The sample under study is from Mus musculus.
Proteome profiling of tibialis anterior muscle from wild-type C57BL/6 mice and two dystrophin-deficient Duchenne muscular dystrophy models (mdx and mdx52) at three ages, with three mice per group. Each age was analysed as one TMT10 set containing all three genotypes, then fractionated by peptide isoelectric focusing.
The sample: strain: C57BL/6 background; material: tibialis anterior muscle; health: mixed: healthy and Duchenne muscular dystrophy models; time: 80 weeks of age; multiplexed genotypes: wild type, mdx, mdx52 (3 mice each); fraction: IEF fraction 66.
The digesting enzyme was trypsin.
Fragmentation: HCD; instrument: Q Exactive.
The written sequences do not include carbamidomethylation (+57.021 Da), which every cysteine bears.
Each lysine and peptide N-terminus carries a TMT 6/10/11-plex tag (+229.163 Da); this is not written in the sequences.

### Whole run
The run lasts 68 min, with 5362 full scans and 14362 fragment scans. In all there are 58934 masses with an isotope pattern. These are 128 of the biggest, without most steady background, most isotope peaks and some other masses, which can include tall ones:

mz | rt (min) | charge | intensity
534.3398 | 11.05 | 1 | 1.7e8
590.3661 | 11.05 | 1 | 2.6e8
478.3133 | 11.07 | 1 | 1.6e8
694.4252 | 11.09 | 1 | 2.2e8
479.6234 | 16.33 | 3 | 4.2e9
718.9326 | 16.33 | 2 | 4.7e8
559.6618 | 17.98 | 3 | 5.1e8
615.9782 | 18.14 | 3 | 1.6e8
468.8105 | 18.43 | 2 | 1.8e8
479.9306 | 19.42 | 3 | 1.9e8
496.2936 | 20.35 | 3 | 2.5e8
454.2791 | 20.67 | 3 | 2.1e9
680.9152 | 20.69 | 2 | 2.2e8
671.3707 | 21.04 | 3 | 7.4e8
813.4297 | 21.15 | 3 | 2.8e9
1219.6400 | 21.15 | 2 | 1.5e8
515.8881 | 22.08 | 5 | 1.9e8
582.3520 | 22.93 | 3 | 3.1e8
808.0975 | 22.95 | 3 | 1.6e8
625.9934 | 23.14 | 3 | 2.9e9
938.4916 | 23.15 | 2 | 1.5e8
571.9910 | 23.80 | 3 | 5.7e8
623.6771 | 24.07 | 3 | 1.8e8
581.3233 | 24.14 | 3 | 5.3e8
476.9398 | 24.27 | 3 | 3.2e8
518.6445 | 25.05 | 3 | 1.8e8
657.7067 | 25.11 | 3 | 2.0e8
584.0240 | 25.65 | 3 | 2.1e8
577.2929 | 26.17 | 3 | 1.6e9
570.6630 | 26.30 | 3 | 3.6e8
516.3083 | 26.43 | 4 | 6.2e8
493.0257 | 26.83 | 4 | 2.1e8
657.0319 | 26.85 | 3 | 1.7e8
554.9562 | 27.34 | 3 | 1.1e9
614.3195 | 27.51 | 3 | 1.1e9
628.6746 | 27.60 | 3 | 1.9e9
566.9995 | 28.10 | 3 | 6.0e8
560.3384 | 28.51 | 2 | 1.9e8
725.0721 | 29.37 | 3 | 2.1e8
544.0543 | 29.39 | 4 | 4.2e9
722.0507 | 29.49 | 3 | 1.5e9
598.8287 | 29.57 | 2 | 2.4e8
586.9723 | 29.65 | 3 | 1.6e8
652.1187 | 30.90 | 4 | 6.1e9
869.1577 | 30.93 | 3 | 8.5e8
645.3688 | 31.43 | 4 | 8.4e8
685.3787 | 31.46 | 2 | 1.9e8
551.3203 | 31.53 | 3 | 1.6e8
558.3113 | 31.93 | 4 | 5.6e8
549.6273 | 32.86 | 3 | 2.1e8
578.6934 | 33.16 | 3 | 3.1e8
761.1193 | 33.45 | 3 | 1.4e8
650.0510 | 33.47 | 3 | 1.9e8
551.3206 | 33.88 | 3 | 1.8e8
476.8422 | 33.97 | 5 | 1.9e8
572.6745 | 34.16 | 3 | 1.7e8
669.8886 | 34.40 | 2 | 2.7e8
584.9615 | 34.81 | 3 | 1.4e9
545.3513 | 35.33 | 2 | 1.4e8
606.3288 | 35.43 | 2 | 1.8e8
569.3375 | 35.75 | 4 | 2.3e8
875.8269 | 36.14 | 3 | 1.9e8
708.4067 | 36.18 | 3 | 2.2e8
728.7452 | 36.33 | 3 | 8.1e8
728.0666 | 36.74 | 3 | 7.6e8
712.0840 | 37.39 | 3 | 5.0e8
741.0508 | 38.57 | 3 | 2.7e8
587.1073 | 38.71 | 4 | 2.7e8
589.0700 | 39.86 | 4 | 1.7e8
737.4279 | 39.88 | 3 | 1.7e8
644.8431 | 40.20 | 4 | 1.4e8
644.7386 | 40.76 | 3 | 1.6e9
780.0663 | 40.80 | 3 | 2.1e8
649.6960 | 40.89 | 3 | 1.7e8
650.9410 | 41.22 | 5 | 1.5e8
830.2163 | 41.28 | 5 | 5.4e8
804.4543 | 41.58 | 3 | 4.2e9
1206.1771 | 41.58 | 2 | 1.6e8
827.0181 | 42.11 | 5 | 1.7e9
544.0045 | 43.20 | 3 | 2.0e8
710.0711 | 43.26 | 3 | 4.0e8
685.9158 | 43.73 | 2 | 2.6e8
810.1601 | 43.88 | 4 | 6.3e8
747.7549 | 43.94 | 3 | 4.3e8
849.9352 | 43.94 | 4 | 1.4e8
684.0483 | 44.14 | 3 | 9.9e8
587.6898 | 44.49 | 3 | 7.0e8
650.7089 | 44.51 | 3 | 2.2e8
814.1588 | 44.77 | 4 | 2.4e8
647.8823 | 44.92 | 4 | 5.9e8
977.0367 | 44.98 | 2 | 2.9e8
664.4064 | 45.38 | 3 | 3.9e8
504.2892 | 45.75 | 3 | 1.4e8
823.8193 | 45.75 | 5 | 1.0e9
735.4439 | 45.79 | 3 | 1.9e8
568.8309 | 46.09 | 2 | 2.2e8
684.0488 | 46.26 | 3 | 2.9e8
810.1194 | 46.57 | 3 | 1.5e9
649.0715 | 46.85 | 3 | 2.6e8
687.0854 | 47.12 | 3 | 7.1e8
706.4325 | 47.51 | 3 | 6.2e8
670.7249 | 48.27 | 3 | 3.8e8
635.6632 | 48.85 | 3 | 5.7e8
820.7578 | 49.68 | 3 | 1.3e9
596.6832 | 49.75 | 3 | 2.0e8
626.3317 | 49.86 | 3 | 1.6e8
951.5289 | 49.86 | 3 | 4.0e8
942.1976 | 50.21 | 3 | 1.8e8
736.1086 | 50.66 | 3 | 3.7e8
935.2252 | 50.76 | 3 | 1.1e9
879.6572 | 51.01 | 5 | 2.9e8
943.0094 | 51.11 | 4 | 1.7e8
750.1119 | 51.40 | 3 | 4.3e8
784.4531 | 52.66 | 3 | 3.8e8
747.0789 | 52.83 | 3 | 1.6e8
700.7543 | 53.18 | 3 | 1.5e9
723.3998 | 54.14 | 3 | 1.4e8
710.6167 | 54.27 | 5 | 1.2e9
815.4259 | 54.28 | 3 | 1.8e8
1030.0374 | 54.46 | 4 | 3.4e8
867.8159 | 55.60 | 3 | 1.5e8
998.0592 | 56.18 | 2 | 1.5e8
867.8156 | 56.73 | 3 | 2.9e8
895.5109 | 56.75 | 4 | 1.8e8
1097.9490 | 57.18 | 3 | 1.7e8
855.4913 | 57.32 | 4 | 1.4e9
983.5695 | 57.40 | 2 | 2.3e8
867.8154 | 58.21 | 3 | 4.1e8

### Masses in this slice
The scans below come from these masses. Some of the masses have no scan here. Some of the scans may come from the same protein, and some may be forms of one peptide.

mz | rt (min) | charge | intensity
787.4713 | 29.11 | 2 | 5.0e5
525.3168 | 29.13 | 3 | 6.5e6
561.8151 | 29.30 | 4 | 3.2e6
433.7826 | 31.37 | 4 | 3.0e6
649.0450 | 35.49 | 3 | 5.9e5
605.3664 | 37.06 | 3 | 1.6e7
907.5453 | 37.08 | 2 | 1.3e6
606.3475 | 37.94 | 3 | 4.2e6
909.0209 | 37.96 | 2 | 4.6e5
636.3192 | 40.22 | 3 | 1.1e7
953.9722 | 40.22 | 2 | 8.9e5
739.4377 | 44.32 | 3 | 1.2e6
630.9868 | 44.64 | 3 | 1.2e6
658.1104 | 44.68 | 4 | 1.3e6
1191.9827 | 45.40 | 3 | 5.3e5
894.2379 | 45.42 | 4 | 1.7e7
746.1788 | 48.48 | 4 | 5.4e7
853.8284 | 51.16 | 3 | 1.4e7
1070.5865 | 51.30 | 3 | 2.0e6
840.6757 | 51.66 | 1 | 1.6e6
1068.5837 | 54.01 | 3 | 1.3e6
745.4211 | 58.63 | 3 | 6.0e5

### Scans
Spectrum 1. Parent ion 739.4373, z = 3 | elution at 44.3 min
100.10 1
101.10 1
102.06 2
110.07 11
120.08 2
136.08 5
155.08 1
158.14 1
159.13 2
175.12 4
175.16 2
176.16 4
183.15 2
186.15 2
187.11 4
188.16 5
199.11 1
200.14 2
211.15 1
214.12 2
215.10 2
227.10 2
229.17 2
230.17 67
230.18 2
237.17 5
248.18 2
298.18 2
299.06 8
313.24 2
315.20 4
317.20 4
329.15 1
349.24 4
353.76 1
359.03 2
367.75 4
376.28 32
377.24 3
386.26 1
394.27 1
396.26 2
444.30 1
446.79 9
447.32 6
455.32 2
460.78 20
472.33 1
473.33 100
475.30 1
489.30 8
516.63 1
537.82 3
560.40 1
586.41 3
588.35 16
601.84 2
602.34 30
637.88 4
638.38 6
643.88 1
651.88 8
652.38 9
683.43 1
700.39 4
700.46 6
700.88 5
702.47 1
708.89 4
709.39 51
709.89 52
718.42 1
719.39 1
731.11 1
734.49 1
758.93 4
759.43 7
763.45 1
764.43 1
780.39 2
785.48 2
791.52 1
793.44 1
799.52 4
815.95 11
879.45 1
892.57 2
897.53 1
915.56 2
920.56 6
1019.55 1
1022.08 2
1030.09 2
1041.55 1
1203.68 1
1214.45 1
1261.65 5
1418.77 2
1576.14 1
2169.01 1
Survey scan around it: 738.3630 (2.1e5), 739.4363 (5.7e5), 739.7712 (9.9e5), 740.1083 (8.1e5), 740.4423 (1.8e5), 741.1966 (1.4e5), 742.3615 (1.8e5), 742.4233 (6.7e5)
Ion assignments: 376.28 y1, 473.33 y2, 237.17 y2++, 586.41 y3, 700.46 y4, 799.52 y5, 377.24 b1, 734.49 b2, 367.75 b2++, 791.52 b3, 396.26 b3++, 920.56 b4, 460.78 b4++, 489.30 b5++, 537.82 b6++, 1203.68 b7, 602.34 b7++, 651.88 b8++, 709.39 b9++, 758.93 b10++, 815.95 b11++, 455.32 y2-H2O, 683.43 y4-NH3, 897.53 y6-NH3, 700.39 b9-H2O++, 700.88 b9-NH3++, 349.24 a1, 892.57 a4, 155.08 int GP, 183.15 int LP-CO, 187.11 int VD-CO, 199.11 int PE-CO, 211.15 int LP, 214.12 int VN, 215.10 int VD, 227.10 int PE, 329.15 int DVN, 102.06 Imm-E, 120.08 Imm-F, 230.17 intact tag, 652.38 b8++ M+1, 709.89 b9++ M+1
Ranked matches:
  FKGEGPEVDVNLPK [very high, 99%]

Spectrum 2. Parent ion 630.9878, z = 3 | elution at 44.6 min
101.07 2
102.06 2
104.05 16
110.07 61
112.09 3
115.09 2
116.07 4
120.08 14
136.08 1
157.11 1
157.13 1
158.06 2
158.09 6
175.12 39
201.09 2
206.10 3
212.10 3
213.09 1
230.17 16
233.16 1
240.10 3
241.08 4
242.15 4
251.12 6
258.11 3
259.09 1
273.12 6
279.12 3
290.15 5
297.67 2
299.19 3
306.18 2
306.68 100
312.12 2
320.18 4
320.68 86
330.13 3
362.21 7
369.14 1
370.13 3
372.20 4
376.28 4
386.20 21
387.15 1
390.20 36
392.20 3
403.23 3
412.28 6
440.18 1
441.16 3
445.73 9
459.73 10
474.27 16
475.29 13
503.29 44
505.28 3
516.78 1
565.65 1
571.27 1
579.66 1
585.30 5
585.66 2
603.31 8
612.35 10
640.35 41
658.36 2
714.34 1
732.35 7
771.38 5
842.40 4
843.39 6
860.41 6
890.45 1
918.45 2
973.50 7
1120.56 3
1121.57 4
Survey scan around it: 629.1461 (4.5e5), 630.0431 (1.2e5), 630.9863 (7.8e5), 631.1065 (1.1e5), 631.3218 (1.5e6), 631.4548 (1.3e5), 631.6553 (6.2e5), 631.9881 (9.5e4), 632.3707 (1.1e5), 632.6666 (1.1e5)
Ion assignments: 175.12 y1, 290.15 y2, 403.23 y3, 474.27 y4, 603.31 y5, 732.35 y6, 860.41 y7, 973.50 y8, 1120.56 y9, 390.20 b1, 503.29 b2, 640.35 b3, 320.68 b3++, 771.38 b4, 386.20 b4++, 918.45 b5, 459.73 b5++, 157.11 y1-H2O, 158.09 y1-NH3, 273.12 y2-NH3, 585.30 y5-H2O, 714.34 y6-H2O, 842.40 y7-H2O, 843.39 y7-NH3, 362.21 a1, 475.29 a2, 612.35 a3, 201.09 int EA, 240.10 int QE-H2O, 241.08 int EE-H2O, 242.15 int LQ, 251.12 int MF-CO, 258.11 int QE, 259.09 int EE, 279.12 int MF, 312.12 int EEA-H2O, 330.13 int EEA, 369.14 int QEE-H2O, 387.15 int QEE, 392.20 int MFL, 101.07 Imm-Q, 102.06 Imm-E, 104.05 Imm-M, 110.07 Imm-H, 112.09 Imm-R-NH3, 120.08 Imm-F, 230.17 intact tag, 1121.57 y9 M+1
Ranked matches:
  CLHMFLQEEAIDR [very high, 99%]

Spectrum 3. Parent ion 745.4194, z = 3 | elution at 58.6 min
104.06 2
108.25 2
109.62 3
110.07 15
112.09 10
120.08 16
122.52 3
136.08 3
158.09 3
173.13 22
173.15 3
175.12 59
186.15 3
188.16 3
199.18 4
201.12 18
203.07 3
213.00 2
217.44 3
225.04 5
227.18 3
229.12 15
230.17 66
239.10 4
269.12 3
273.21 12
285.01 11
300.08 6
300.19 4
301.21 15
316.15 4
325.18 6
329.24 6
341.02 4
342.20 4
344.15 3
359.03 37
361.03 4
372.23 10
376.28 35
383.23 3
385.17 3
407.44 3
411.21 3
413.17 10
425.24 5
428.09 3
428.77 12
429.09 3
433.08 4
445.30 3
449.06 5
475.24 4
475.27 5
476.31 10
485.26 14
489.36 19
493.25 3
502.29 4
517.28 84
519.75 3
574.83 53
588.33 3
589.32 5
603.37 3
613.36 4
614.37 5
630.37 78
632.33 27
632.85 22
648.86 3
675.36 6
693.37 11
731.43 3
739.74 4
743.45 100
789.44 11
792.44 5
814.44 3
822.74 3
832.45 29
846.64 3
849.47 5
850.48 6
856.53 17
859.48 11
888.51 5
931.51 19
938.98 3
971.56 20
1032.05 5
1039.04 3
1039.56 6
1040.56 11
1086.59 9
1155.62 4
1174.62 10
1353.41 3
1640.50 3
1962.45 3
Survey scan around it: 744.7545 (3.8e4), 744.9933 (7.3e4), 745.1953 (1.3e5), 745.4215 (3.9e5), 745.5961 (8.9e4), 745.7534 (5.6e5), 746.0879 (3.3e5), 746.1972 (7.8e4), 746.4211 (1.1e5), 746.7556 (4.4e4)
Ion assignments: 175.12 y1, 502.29 y4, 325.18 y5++, 849.47 y7, 425.24 y7++, 574.83 y10++, 859.48 y15++, 301.21 b1, 517.28 b3, 630.37 b4, 743.45 b5, 856.53 b6, 971.56 b7, 1086.59 b8, 158.09 y1-NH3, 485.26 y4-NH3, 632.33 y5-NH3, 832.45 y7-NH3, 931.51 y8-NH3, 850.48 y15-H2O++, 1155.62 b9-H2O, 273.21 a1, 739.74 p-NH3+++, 173.13 int SL-CO, 199.18 int LL-CO, 201.12 int SL, 203.07 int DS, 227.18 int LL, 229.12 int DL, 300.19 int SLV, 316.15 int DSL, 342.20 int DLL, 344.15 int LDD, 475.24 int FGNR, 112.09 Imm-R-NH3, 120.08 Imm-F, 230.17 intact tag
Ranked matches:
  ATDLLLDDSLVSLFGNRR [very high, 99%]

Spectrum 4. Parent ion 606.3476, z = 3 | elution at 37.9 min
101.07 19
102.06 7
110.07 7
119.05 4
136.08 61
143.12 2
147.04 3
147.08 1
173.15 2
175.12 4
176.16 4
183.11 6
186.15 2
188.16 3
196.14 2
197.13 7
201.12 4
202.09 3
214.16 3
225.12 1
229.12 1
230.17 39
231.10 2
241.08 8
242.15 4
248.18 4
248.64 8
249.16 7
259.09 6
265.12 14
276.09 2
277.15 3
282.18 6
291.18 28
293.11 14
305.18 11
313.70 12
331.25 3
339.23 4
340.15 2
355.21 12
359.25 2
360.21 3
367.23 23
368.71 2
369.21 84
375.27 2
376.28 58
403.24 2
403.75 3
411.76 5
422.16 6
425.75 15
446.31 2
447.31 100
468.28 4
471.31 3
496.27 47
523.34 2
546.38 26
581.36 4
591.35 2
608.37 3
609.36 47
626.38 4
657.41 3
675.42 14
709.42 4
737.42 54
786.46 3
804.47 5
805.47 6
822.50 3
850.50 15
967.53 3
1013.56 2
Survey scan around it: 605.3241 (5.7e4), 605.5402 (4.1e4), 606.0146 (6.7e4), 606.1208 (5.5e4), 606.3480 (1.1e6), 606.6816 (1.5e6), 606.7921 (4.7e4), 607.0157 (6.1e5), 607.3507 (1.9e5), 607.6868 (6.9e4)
Ion assignments: 376.28 y1, 447.31 y2, 546.38 y3, 675.42 y4, 804.47 y5, 967.53 y6, 367.23 b1, 496.27 b2, 248.64 b2++, 609.36 b3, 305.18 b3++, 737.42 b4, 369.21 b4++, 850.50 b5, 425.75 b5++, 1013.56 b6, 359.25 y1-NH3, 657.41 y4-H2O, 786.46 y5-H2O, 591.35 b3-H2O, 360.21 b4-H2O++, 339.23 a1, 468.28 a2, 581.36 a3, 709.42 a4, 822.50 a5, 201.12 int EV-CO, 214.16 int IQ-CO, 229.12 int EV, 231.10 int EE-CO, 241.08 int EE-H2O, 242.15 int IQ, 249.16 int IY-CO, 259.09 int EE, 265.12 int YE-CO, 277.15 int IY, 293.11 int YE, 422.16 int YEE, 101.07 Imm-Q, 102.06 Imm-E, 110.07 Imm-H, 136.08 Imm-Y, 230.17 intact tag
Ranked matches:
  HEIQIYEEVAK [very high, 99%]

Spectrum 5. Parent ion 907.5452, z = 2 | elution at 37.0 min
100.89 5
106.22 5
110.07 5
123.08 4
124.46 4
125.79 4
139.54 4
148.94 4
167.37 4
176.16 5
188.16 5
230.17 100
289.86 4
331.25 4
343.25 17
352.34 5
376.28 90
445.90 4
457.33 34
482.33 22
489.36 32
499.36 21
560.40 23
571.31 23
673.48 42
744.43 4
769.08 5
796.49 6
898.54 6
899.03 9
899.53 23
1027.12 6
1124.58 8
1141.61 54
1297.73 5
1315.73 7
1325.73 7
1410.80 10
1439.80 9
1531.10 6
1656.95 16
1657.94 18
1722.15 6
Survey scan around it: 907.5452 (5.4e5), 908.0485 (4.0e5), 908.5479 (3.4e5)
Ion assignments: 376.28 y1, 489.36 y2, 560.40 y3, 673.48 y4, 1315.73 y10, 343.25 b1, 499.36 b2, 796.49 b5, 1141.61 b8, 571.31 b8++, 1325.73 b10, 1297.73 y10-H2O, 482.33 b2-NH3, 1124.58 b8-NH3, 898.54 p-H2O++, 899.03 p-NH3++, 230.17 intact tag
Ranked matches:
  LRPAETEDIAIK [very high, 99%]

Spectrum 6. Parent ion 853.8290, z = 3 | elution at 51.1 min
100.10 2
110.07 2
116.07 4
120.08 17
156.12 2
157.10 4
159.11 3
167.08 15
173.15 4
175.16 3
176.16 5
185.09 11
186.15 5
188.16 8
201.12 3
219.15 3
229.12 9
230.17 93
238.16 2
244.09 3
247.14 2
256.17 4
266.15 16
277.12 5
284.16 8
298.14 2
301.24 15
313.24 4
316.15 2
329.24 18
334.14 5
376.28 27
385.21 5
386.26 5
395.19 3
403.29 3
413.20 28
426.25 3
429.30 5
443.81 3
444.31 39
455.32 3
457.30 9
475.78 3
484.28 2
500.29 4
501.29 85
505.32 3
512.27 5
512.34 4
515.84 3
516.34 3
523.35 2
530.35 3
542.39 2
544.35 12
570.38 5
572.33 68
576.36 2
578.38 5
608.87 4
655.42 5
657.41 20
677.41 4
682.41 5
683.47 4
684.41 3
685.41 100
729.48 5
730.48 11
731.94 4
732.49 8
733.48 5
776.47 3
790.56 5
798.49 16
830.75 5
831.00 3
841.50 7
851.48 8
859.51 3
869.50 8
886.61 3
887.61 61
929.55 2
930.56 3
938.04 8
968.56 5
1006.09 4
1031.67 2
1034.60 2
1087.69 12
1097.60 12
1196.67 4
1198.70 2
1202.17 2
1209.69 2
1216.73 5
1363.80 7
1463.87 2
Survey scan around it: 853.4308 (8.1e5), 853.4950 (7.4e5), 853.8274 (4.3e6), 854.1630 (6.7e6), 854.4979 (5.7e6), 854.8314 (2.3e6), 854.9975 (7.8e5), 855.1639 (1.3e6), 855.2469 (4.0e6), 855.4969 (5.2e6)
Ion assignments: 376.28 y1, 790.56 y3, 887.61 y4, 444.31 y4++, 515.84 y5++, 1087.69 y6, 544.35 y6++, 1216.73 y7, 608.87 y7++, 1363.80 y8, 682.41 y8++, 731.94 y9++, 938.04 y13++, 329.24 b1, 386.26 b2, 501.29 b3, 572.33 b4, 685.41 b5, 869.50 b7, 968.56 b8, 1097.60 b9, 1196.67 b10, 851.48 b7-H2O, 301.24 a1, 657.41 a5, 841.50 a7, 157.10 int PS-CO, 167.08 int PS-H2O, 185.09 int PS, 201.12 int VE-CO, 219.15 int VF-CO, 229.12 int VE, 244.09 int GDA, 247.14 int VF, 266.15 int PSV-H2O, 277.12 int FE, 284.16 int PSV, 298.14 int GE(me)P, 316.15 int SVE, 334.14 int FEG, 413.20 int PSVE, 512.27 int PSVEV, 512.34 int PGK, 120.08 Imm-F, 230.17 intact tag, 516.34 y5++ M+1
Ranked matches:
  VGDAIPSVEVFEGE(me)PGKK [high, 90%]

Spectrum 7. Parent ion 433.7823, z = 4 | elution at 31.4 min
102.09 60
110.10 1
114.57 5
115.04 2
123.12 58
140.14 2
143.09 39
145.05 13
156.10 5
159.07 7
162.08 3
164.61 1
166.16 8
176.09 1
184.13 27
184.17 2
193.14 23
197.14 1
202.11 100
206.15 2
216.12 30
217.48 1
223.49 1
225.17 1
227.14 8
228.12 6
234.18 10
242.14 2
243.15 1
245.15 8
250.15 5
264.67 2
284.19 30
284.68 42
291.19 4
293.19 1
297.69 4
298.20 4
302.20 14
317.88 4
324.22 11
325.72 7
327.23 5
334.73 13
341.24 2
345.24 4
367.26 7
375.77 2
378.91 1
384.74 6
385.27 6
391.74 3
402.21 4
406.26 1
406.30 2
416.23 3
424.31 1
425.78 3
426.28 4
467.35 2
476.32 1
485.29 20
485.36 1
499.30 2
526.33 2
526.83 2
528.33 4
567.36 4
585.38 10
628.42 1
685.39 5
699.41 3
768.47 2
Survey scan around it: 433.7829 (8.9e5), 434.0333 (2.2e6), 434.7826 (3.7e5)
Ion assignments: none
Ranked matches: none found

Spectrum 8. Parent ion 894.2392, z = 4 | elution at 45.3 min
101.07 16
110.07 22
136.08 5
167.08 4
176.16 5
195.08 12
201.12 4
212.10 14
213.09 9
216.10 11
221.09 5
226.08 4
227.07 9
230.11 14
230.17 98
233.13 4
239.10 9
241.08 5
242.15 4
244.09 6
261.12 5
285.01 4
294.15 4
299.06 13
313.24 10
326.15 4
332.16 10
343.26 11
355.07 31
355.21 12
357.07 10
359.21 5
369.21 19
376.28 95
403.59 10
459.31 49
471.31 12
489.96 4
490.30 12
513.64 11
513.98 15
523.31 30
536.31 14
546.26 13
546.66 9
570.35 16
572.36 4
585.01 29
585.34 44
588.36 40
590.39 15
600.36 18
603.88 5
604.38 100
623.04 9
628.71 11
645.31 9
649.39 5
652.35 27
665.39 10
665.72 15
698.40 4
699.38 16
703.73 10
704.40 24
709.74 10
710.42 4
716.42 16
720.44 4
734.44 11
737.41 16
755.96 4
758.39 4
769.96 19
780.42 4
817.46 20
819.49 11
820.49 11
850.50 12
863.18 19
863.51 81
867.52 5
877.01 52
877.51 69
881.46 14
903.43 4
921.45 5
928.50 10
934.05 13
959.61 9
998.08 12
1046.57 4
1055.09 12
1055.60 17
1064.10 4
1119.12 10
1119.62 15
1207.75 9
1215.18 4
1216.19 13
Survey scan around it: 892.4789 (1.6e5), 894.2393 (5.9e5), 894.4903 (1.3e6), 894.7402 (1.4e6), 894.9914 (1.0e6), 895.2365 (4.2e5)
Ion assignments: 376.28 y1, 523.31 y2, 652.35 y3, 780.42 y4, 881.46 y5, 343.26 b1, 471.31 b2, 600.36 b3, 737.41 b4, 369.21 b4++, 850.50 b5, 1207.75 b6, 604.38 b6++, 734.44 b8++, 489.96 b8+++, 769.96 b9++, 513.64 b9+++, 819.49 b10++, 546.66 b10+++, 877.01 b11++, 585.01 b11+++, 665.39 b13+++, 1055.09 b14++, 703.73 b14+++, 1119.12 b15++, 459.31 y2-CH4SO, 588.36 y3-CH4SO, 716.42 y4-CH4SO, 817.46 y5-CH4SO, 1046.57 b14-NH3++, 572.36 a3, 332.16 int PYA, 546.26 int PYAVD, 101.07 Imm-Q, 110.07 Imm-H, 136.08 Imm-Y, 230.17 intact tag, 513.98 b9+++ M+1, 585.34 b11+++ M+1, 665.72 b13+++ M+1, 877.51 b11++ M+1, 1055.60 b14++ M+1, 1119.62 b15++ M+1
Ranked matches:
  LQEHLKPYAVDLQDQINTQTQEM(ox)K [very high, 99%]

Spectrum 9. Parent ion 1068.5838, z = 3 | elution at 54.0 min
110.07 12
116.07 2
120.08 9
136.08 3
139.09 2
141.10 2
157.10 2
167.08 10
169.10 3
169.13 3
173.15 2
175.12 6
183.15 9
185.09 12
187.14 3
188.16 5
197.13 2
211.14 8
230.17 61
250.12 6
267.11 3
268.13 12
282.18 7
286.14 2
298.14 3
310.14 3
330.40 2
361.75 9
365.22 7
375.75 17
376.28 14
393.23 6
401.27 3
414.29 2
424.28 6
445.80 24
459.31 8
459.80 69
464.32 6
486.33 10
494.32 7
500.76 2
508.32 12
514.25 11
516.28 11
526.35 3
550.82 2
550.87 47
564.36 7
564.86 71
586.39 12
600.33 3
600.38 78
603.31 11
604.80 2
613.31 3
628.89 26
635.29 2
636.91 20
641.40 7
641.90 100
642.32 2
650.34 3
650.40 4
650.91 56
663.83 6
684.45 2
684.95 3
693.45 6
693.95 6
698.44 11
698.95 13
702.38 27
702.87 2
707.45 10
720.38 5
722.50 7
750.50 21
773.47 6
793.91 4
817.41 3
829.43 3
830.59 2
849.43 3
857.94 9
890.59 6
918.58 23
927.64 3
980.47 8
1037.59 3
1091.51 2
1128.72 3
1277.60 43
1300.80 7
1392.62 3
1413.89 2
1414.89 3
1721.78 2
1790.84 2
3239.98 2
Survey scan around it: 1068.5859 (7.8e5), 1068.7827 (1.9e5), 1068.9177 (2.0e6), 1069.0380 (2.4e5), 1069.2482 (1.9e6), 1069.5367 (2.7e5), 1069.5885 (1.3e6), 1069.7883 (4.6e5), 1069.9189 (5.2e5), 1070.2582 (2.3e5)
Ion assignments: 175.12 y1, 516.28 y4, 603.31 y5, 702.38 y6, 817.41 y7, 980.47 y8, 1277.60 y11, 1392.62 y12, 1790.84 y16, 393.23 b1, 750.50 b2, 375.75 b2++, 424.28 b3++, 918.58 b4, 459.80 b4++, 508.32 b5++, 1128.72 b6, 564.86 b6++, 600.38 b7++, 1300.80 b8, 650.91 b8++, 1413.89 b9, 707.45 b9++, 1091.51 y9-H2O, 641.90 b8-H2O++, 698.44 b9-H2O++, 722.50 a2, 890.59 a4, 141.10 int PA-CO, 157.10 int PS-CO, 167.08 int PS-H2O, 169.10 int PA, 183.15 int PL-CO, 185.09 int PS, 211.14 int PL, 268.13 int PST-H2O, 282.18 int APL, 286.14 int PST, 298.14 int PAE, 514.25 int PSTLD, 526.35 int KPA, 136.08 Imm-Y, 230.17 intact tag, 698.95 b9-H2O++ M+1, 1414.89 b9 M+1
Ranked matches:
  YKPAPLATLPSTLDPAEYDVSPE(me)TR [high, 85%]
  anything else [very low, 15%]

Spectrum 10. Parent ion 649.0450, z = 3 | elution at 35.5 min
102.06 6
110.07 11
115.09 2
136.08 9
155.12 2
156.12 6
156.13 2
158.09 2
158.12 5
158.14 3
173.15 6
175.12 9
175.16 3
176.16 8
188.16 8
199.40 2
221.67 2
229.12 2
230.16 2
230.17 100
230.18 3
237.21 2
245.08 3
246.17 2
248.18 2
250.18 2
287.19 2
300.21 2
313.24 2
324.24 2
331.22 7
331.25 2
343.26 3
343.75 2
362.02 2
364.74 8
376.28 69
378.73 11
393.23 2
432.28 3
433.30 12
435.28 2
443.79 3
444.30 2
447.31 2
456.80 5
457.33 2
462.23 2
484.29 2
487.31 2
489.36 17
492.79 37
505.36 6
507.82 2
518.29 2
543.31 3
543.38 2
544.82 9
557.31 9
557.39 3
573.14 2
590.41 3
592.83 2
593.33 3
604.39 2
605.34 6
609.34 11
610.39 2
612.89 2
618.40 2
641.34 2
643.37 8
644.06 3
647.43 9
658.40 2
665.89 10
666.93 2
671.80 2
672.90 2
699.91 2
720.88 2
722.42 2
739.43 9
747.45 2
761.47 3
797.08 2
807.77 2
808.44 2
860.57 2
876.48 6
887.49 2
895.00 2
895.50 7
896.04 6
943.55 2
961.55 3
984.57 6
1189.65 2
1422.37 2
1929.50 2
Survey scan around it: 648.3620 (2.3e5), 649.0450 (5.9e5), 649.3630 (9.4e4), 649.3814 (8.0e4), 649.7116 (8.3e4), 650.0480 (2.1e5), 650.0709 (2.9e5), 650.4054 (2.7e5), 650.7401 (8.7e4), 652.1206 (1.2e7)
Ion assignments: 376.28 y1, 489.36 y2, 590.41 y3, 647.43 y4, 761.47 y5, 961.55 y7, 343.26 b1, 250.18 b2++, 378.73 b4++, 435.28 b5++, 984.57 b6, 492.79 b6++, 557.31 b7++, 592.83 b8++, 287.19 y3-NH3++, 943.55 y7-H2O, 610.39 b3-NH3, 739.43 b4-NH3, 641.34 b9-NH3++, 643.37 p-NH3+++, 102.06 Imm-E, 230.17 intact tag, 593.33 b8++ M+1
Ranked matches:
  LRQELDEANGTIK [very high, 99%]

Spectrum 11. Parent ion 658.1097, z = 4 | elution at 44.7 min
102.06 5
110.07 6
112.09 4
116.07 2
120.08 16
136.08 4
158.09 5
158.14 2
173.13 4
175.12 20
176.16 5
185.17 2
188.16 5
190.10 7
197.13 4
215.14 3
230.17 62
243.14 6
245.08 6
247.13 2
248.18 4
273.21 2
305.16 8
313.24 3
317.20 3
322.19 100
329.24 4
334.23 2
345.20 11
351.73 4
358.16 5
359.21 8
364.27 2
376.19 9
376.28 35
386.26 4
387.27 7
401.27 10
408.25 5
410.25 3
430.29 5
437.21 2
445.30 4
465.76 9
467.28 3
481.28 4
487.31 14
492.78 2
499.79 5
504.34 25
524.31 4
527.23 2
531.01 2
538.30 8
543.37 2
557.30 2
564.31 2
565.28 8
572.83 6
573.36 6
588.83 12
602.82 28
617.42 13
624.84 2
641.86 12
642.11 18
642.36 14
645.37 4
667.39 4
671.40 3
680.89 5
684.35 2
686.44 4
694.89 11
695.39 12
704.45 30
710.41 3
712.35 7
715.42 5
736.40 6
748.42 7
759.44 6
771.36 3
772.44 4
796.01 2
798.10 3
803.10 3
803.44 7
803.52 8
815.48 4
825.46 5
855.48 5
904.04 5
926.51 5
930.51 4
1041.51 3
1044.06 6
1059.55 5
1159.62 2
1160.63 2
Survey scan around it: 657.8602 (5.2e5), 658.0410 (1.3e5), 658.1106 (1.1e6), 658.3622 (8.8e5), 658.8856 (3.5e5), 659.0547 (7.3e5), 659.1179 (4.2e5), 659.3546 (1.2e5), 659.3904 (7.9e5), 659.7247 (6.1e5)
Ion assignments: 175.12 y1, 322.19 y2, 437.21 y3, 345.20 b1, 351.73 b2++, 401.27 b3++, 481.28 b4++, 538.30 b5++, 602.82 b6++, 694.89 b8++, 158.09 y1-NH3, 305.16 y2-NH3, 317.20 a1, 641.86 p-CH4SO++++, 102.06 Imm-E, 112.09 Imm-R-NH3, 120.08 Imm-F, 230.17 intact tag, 642.11 p-CH4SO++++ M+1, 642.36 p-CH4SO++++ M+2, 695.39 b8++ M+1
Ranked matches:
  DKVCNELAM(ox)LGKEDFR picked at isotope +1 [very high, 99%]

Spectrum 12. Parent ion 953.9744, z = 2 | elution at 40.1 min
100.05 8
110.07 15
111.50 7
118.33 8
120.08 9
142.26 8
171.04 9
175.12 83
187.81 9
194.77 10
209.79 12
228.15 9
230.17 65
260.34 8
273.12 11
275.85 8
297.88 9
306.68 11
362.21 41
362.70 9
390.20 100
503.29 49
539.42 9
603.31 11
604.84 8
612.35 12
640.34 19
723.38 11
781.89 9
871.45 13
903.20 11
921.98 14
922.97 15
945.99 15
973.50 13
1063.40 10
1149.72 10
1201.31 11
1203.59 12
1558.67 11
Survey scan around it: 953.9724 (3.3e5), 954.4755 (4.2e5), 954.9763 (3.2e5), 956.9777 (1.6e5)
Compared with scan 2, this peptide measures about 15.99 Da heavier. Shared peaks include that scan's b1, b2, b3, y1, y5 and y8.
Ion assignments: 175.12 y1, 603.31 y5, 973.50 y8, 390.20 b1, 503.29 b2, 640.34 b3, 273.12 y2-NH3, 1203.59 y10-CH4SO, 723.38 b4-CH4SO, 362.21 a1, 612.35 a3, 921.98 p-CH4SO++, 110.07 Imm-H, 120.08 Imm-F, 230.17 intact tag
Ranked matches:
  CLHM(ox)FLQEEAIDR [very high, 99%]

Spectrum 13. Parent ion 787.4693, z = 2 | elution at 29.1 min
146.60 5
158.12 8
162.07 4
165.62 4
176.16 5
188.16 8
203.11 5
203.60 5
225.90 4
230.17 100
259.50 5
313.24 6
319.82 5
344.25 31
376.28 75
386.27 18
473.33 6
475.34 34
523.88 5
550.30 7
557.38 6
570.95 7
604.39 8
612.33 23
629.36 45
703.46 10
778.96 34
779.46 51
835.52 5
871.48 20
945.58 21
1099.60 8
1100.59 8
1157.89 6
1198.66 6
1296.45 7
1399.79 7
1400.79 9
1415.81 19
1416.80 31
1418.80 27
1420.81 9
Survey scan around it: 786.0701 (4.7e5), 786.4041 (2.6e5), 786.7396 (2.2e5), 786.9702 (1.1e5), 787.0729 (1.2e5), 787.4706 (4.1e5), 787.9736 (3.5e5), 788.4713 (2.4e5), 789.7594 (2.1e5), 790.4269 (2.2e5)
Ion assignments: 376.28 y1, 475.34 y2, 604.39 y3, 703.46 y4, 945.58 y6, 386.27 b1, 629.36 b3, 871.48 b5, 1099.60 b7, 550.30 b7++, 1198.66 b8, 612.33 b3-NH3, 778.96 p-NH3++, 230.17 intact tag, 779.46 p-NH3++ M+1, 1100.59 b7 M+1
Ranked matches:
  RQDLEVEVK [very high, 99%]

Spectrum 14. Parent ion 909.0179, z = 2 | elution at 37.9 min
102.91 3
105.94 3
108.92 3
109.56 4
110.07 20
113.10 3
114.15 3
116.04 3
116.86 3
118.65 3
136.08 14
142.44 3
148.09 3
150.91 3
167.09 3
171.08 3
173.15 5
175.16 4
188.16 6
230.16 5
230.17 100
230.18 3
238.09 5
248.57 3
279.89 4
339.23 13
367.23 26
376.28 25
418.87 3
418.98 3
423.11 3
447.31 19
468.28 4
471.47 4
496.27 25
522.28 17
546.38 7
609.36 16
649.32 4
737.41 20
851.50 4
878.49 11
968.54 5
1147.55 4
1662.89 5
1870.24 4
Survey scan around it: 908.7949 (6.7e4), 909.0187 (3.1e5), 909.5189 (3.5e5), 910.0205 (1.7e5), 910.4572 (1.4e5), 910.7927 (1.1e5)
The same neutral mass as scan 4, in a different charge state and at about the same time. Shared peaks include scan 4's b1, b2, b3, b4, y1, y2 and y3.
Ion assignments: 376.28 y1, 447.31 y2, 546.38 y3, 367.23 b1, 496.27 b2, 609.36 b3, 737.41 b4, 339.23 a1, 468.28 a2, 110.07 Imm-H, 136.08 Imm-Y, 230.17 intact tag
Ranked matches:
  HEIQIYEEVAK [very high, 99%]

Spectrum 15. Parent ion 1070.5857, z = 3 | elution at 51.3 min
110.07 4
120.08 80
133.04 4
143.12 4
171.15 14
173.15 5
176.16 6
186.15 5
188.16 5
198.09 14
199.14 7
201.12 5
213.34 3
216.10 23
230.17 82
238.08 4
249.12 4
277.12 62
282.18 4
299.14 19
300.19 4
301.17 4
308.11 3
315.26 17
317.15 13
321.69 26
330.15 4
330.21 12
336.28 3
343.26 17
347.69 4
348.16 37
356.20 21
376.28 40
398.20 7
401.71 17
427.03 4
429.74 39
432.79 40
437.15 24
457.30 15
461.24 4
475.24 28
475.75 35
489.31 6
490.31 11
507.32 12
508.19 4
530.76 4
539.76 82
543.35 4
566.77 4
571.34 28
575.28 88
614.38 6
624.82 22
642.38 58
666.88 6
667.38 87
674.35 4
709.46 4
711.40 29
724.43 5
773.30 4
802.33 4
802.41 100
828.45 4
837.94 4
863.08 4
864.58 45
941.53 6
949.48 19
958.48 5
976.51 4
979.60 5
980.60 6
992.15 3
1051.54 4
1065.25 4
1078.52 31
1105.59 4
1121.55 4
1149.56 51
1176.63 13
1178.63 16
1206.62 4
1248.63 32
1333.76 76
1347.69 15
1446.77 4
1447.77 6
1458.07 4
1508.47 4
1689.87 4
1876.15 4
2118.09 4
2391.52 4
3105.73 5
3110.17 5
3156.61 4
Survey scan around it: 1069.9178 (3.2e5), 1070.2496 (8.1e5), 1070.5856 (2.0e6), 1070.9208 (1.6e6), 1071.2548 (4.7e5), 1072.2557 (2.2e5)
Ion assignments: 376.28 y1, 507.32 y2, 864.58 y3, 432.79 y3++, 979.60 y4, 490.31 y4++, 1333.76 y7, 667.38 y7++, 343.26 b1, 457.30 b2, 571.34 b3, 642.38 b4, 802.41 b5, 949.48 b6, 1078.52 b7, 1149.56 b8, 1248.63 b9, 1347.69 b10, 1446.77 b11, 489.31 y2-H2O, 315.26 a1, 543.35 a3, 614.38 a4, 171.15 int VV-CO, 198.09 int TN-H2O, 199.14 int VV, 201.12 int VT, 216.10 int TN, 249.12 int FE-CO, 277.12 int FE, 282.18 int VVT-H2O, 299.14 int TNT-H2O, 300.19 int VVT, 308.11 int CF, 317.15 int TNT, 330.15 int FEA-H2O, 348.16 int FEA, 437.15 int CFE, 508.19 int ACFE, 958.48 int PQEDKM, 120.08 Imm-F, 133.04 Imm-C(cam), 230.17 intact tag, 980.60 y4 M+1, 1447.77 b11 M+1
Ranked matches:
  INNACFEAVVVTNTIPQEDKMK picked at isotope +1 [very high, 98%]

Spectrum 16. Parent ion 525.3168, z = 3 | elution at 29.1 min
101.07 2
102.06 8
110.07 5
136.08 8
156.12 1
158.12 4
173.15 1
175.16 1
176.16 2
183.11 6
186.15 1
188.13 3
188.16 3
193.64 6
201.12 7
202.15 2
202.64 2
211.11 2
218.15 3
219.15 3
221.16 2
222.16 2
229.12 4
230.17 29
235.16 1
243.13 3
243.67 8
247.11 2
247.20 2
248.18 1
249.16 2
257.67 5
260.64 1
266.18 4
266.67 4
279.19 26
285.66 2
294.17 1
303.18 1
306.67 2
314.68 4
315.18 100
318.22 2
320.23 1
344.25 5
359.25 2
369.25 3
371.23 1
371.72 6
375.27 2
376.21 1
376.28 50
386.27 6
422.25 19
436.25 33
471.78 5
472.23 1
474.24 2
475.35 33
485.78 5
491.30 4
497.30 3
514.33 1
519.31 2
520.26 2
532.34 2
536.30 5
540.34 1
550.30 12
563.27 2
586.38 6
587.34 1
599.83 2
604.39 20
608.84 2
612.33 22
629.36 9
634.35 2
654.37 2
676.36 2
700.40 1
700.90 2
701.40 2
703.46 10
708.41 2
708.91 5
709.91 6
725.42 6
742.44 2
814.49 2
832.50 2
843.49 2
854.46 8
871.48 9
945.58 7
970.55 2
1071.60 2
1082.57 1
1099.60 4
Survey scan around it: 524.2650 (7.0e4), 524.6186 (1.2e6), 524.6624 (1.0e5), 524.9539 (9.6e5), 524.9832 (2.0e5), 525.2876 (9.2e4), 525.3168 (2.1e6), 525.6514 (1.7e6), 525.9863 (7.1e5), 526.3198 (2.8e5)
The same neutral mass as scan 13, at another charge and at about the same time. The peaks in common include scan 13's b5, b7, b7++, y1, y2, y3, y4 and y6.
Ion assignments: 376.28 y1, 475.35 y2, 604.39 y3, 703.46 y4, 832.50 y5, 945.58 y6, 386.27 b1, 193.64 b1++, 514.33 b2, 257.67 b2++, 629.36 b3, 315.18 b3++, 742.44 b4, 371.72 b4++, 871.48 b5, 436.25 b5++, 970.55 b6, 485.78 b6++, 1099.60 b7, 550.30 b7++, 599.83 b8++, 359.25 y1-NH3, 586.38 y3-H2O, 814.49 y5-H2O, 497.30 b2-NH3, 249.16 b2-NH3++, 612.33 b3-NH3, 306.67 b3-NH3++, 725.42 b4-NH3, 854.46 b5-NH3, 1082.57 b7-NH3, 843.49 a5, 1071.60 a7, 519.31 p-H2O+++, 201.12 int DL-CO, 229.12 int DL, 243.13 int LE, 101.07 Imm-Q, 102.06 Imm-E, 230.17 intact tag
Ranked matches:
  RQDLEVEVK [very high, 99%]

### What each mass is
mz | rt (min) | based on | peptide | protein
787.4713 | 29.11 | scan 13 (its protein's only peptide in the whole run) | RQDLEVEVK | Esyt2 (rests on one peptide)
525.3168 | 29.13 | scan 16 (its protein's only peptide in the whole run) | RQDLEVEVK | Esyt2 (rests on one peptide)
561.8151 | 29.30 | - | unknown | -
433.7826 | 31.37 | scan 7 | unknown | -
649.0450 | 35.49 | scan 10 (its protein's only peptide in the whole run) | LRQELDEANGTIK | Unk (rests on one peptide)
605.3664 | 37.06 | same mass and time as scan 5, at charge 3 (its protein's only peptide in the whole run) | LRPAETEDIAIK | Abcc9 (rests on one peptide)
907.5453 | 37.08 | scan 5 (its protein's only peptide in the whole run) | LRPAETEDIAIK | Abcc9 (rests on one peptide)
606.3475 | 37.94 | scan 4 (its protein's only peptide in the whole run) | HEIQIYEEVAK | Pals2 (rests on one peptide)
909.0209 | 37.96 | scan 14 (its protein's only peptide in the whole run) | HEIQIYEEVAK | Pals2 (rests on one peptide)
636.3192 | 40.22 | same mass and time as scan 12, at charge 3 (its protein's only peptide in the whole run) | CLHM(ox)FLQEEAIDR | Snx12 (rests on one peptide)
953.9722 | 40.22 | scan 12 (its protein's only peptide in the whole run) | CLHM(ox)FLQEEAIDR | Snx12 (rests on one peptide)
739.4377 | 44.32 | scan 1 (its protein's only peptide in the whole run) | FKGEGPEVDVNLPK | Ahnak (rests on one peptide)
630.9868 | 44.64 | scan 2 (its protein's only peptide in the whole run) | CLHMFLQEEAIDR | Snx12 (rests on one peptide)
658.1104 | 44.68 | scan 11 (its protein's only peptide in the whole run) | DKVCNELAM(ox)LGKEDFR picked at isotope +1 | Gc (rests on one peptide)
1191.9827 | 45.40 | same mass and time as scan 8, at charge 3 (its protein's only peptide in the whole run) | LQEHLKPYAVDLQDQINTQTQEM(ox)K | Apoa4 (rests on one peptide)
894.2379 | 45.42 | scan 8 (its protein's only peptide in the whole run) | LQEHLKPYAVDLQDQINTQTQEM(ox)K | Apoa4 (rests on one peptide)
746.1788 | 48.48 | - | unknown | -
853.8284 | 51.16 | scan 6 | VGDAIPSVEVFEGE(me)PGKK | Prdx5
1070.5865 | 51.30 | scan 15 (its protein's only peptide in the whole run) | INNACFEAVVVTNTIPQEDKMK picked at isotope +1 | Prps1 (rests on one peptide)
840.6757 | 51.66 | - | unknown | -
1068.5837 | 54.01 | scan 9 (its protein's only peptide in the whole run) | YKPAPLATLPSTLDPAEYDVSPE(me)TR | Ndufb4 (rests on one peptide)
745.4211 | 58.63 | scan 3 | ATDLLLDDSLVSLFGNRR | Prdx5

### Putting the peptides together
- Scans 3 and 6: 2 peptides of Peroxiredoxin-5, mitochondrial (Prdx5, P99029). These scans cover residues 54-71 and 156-173 of its 210 residues.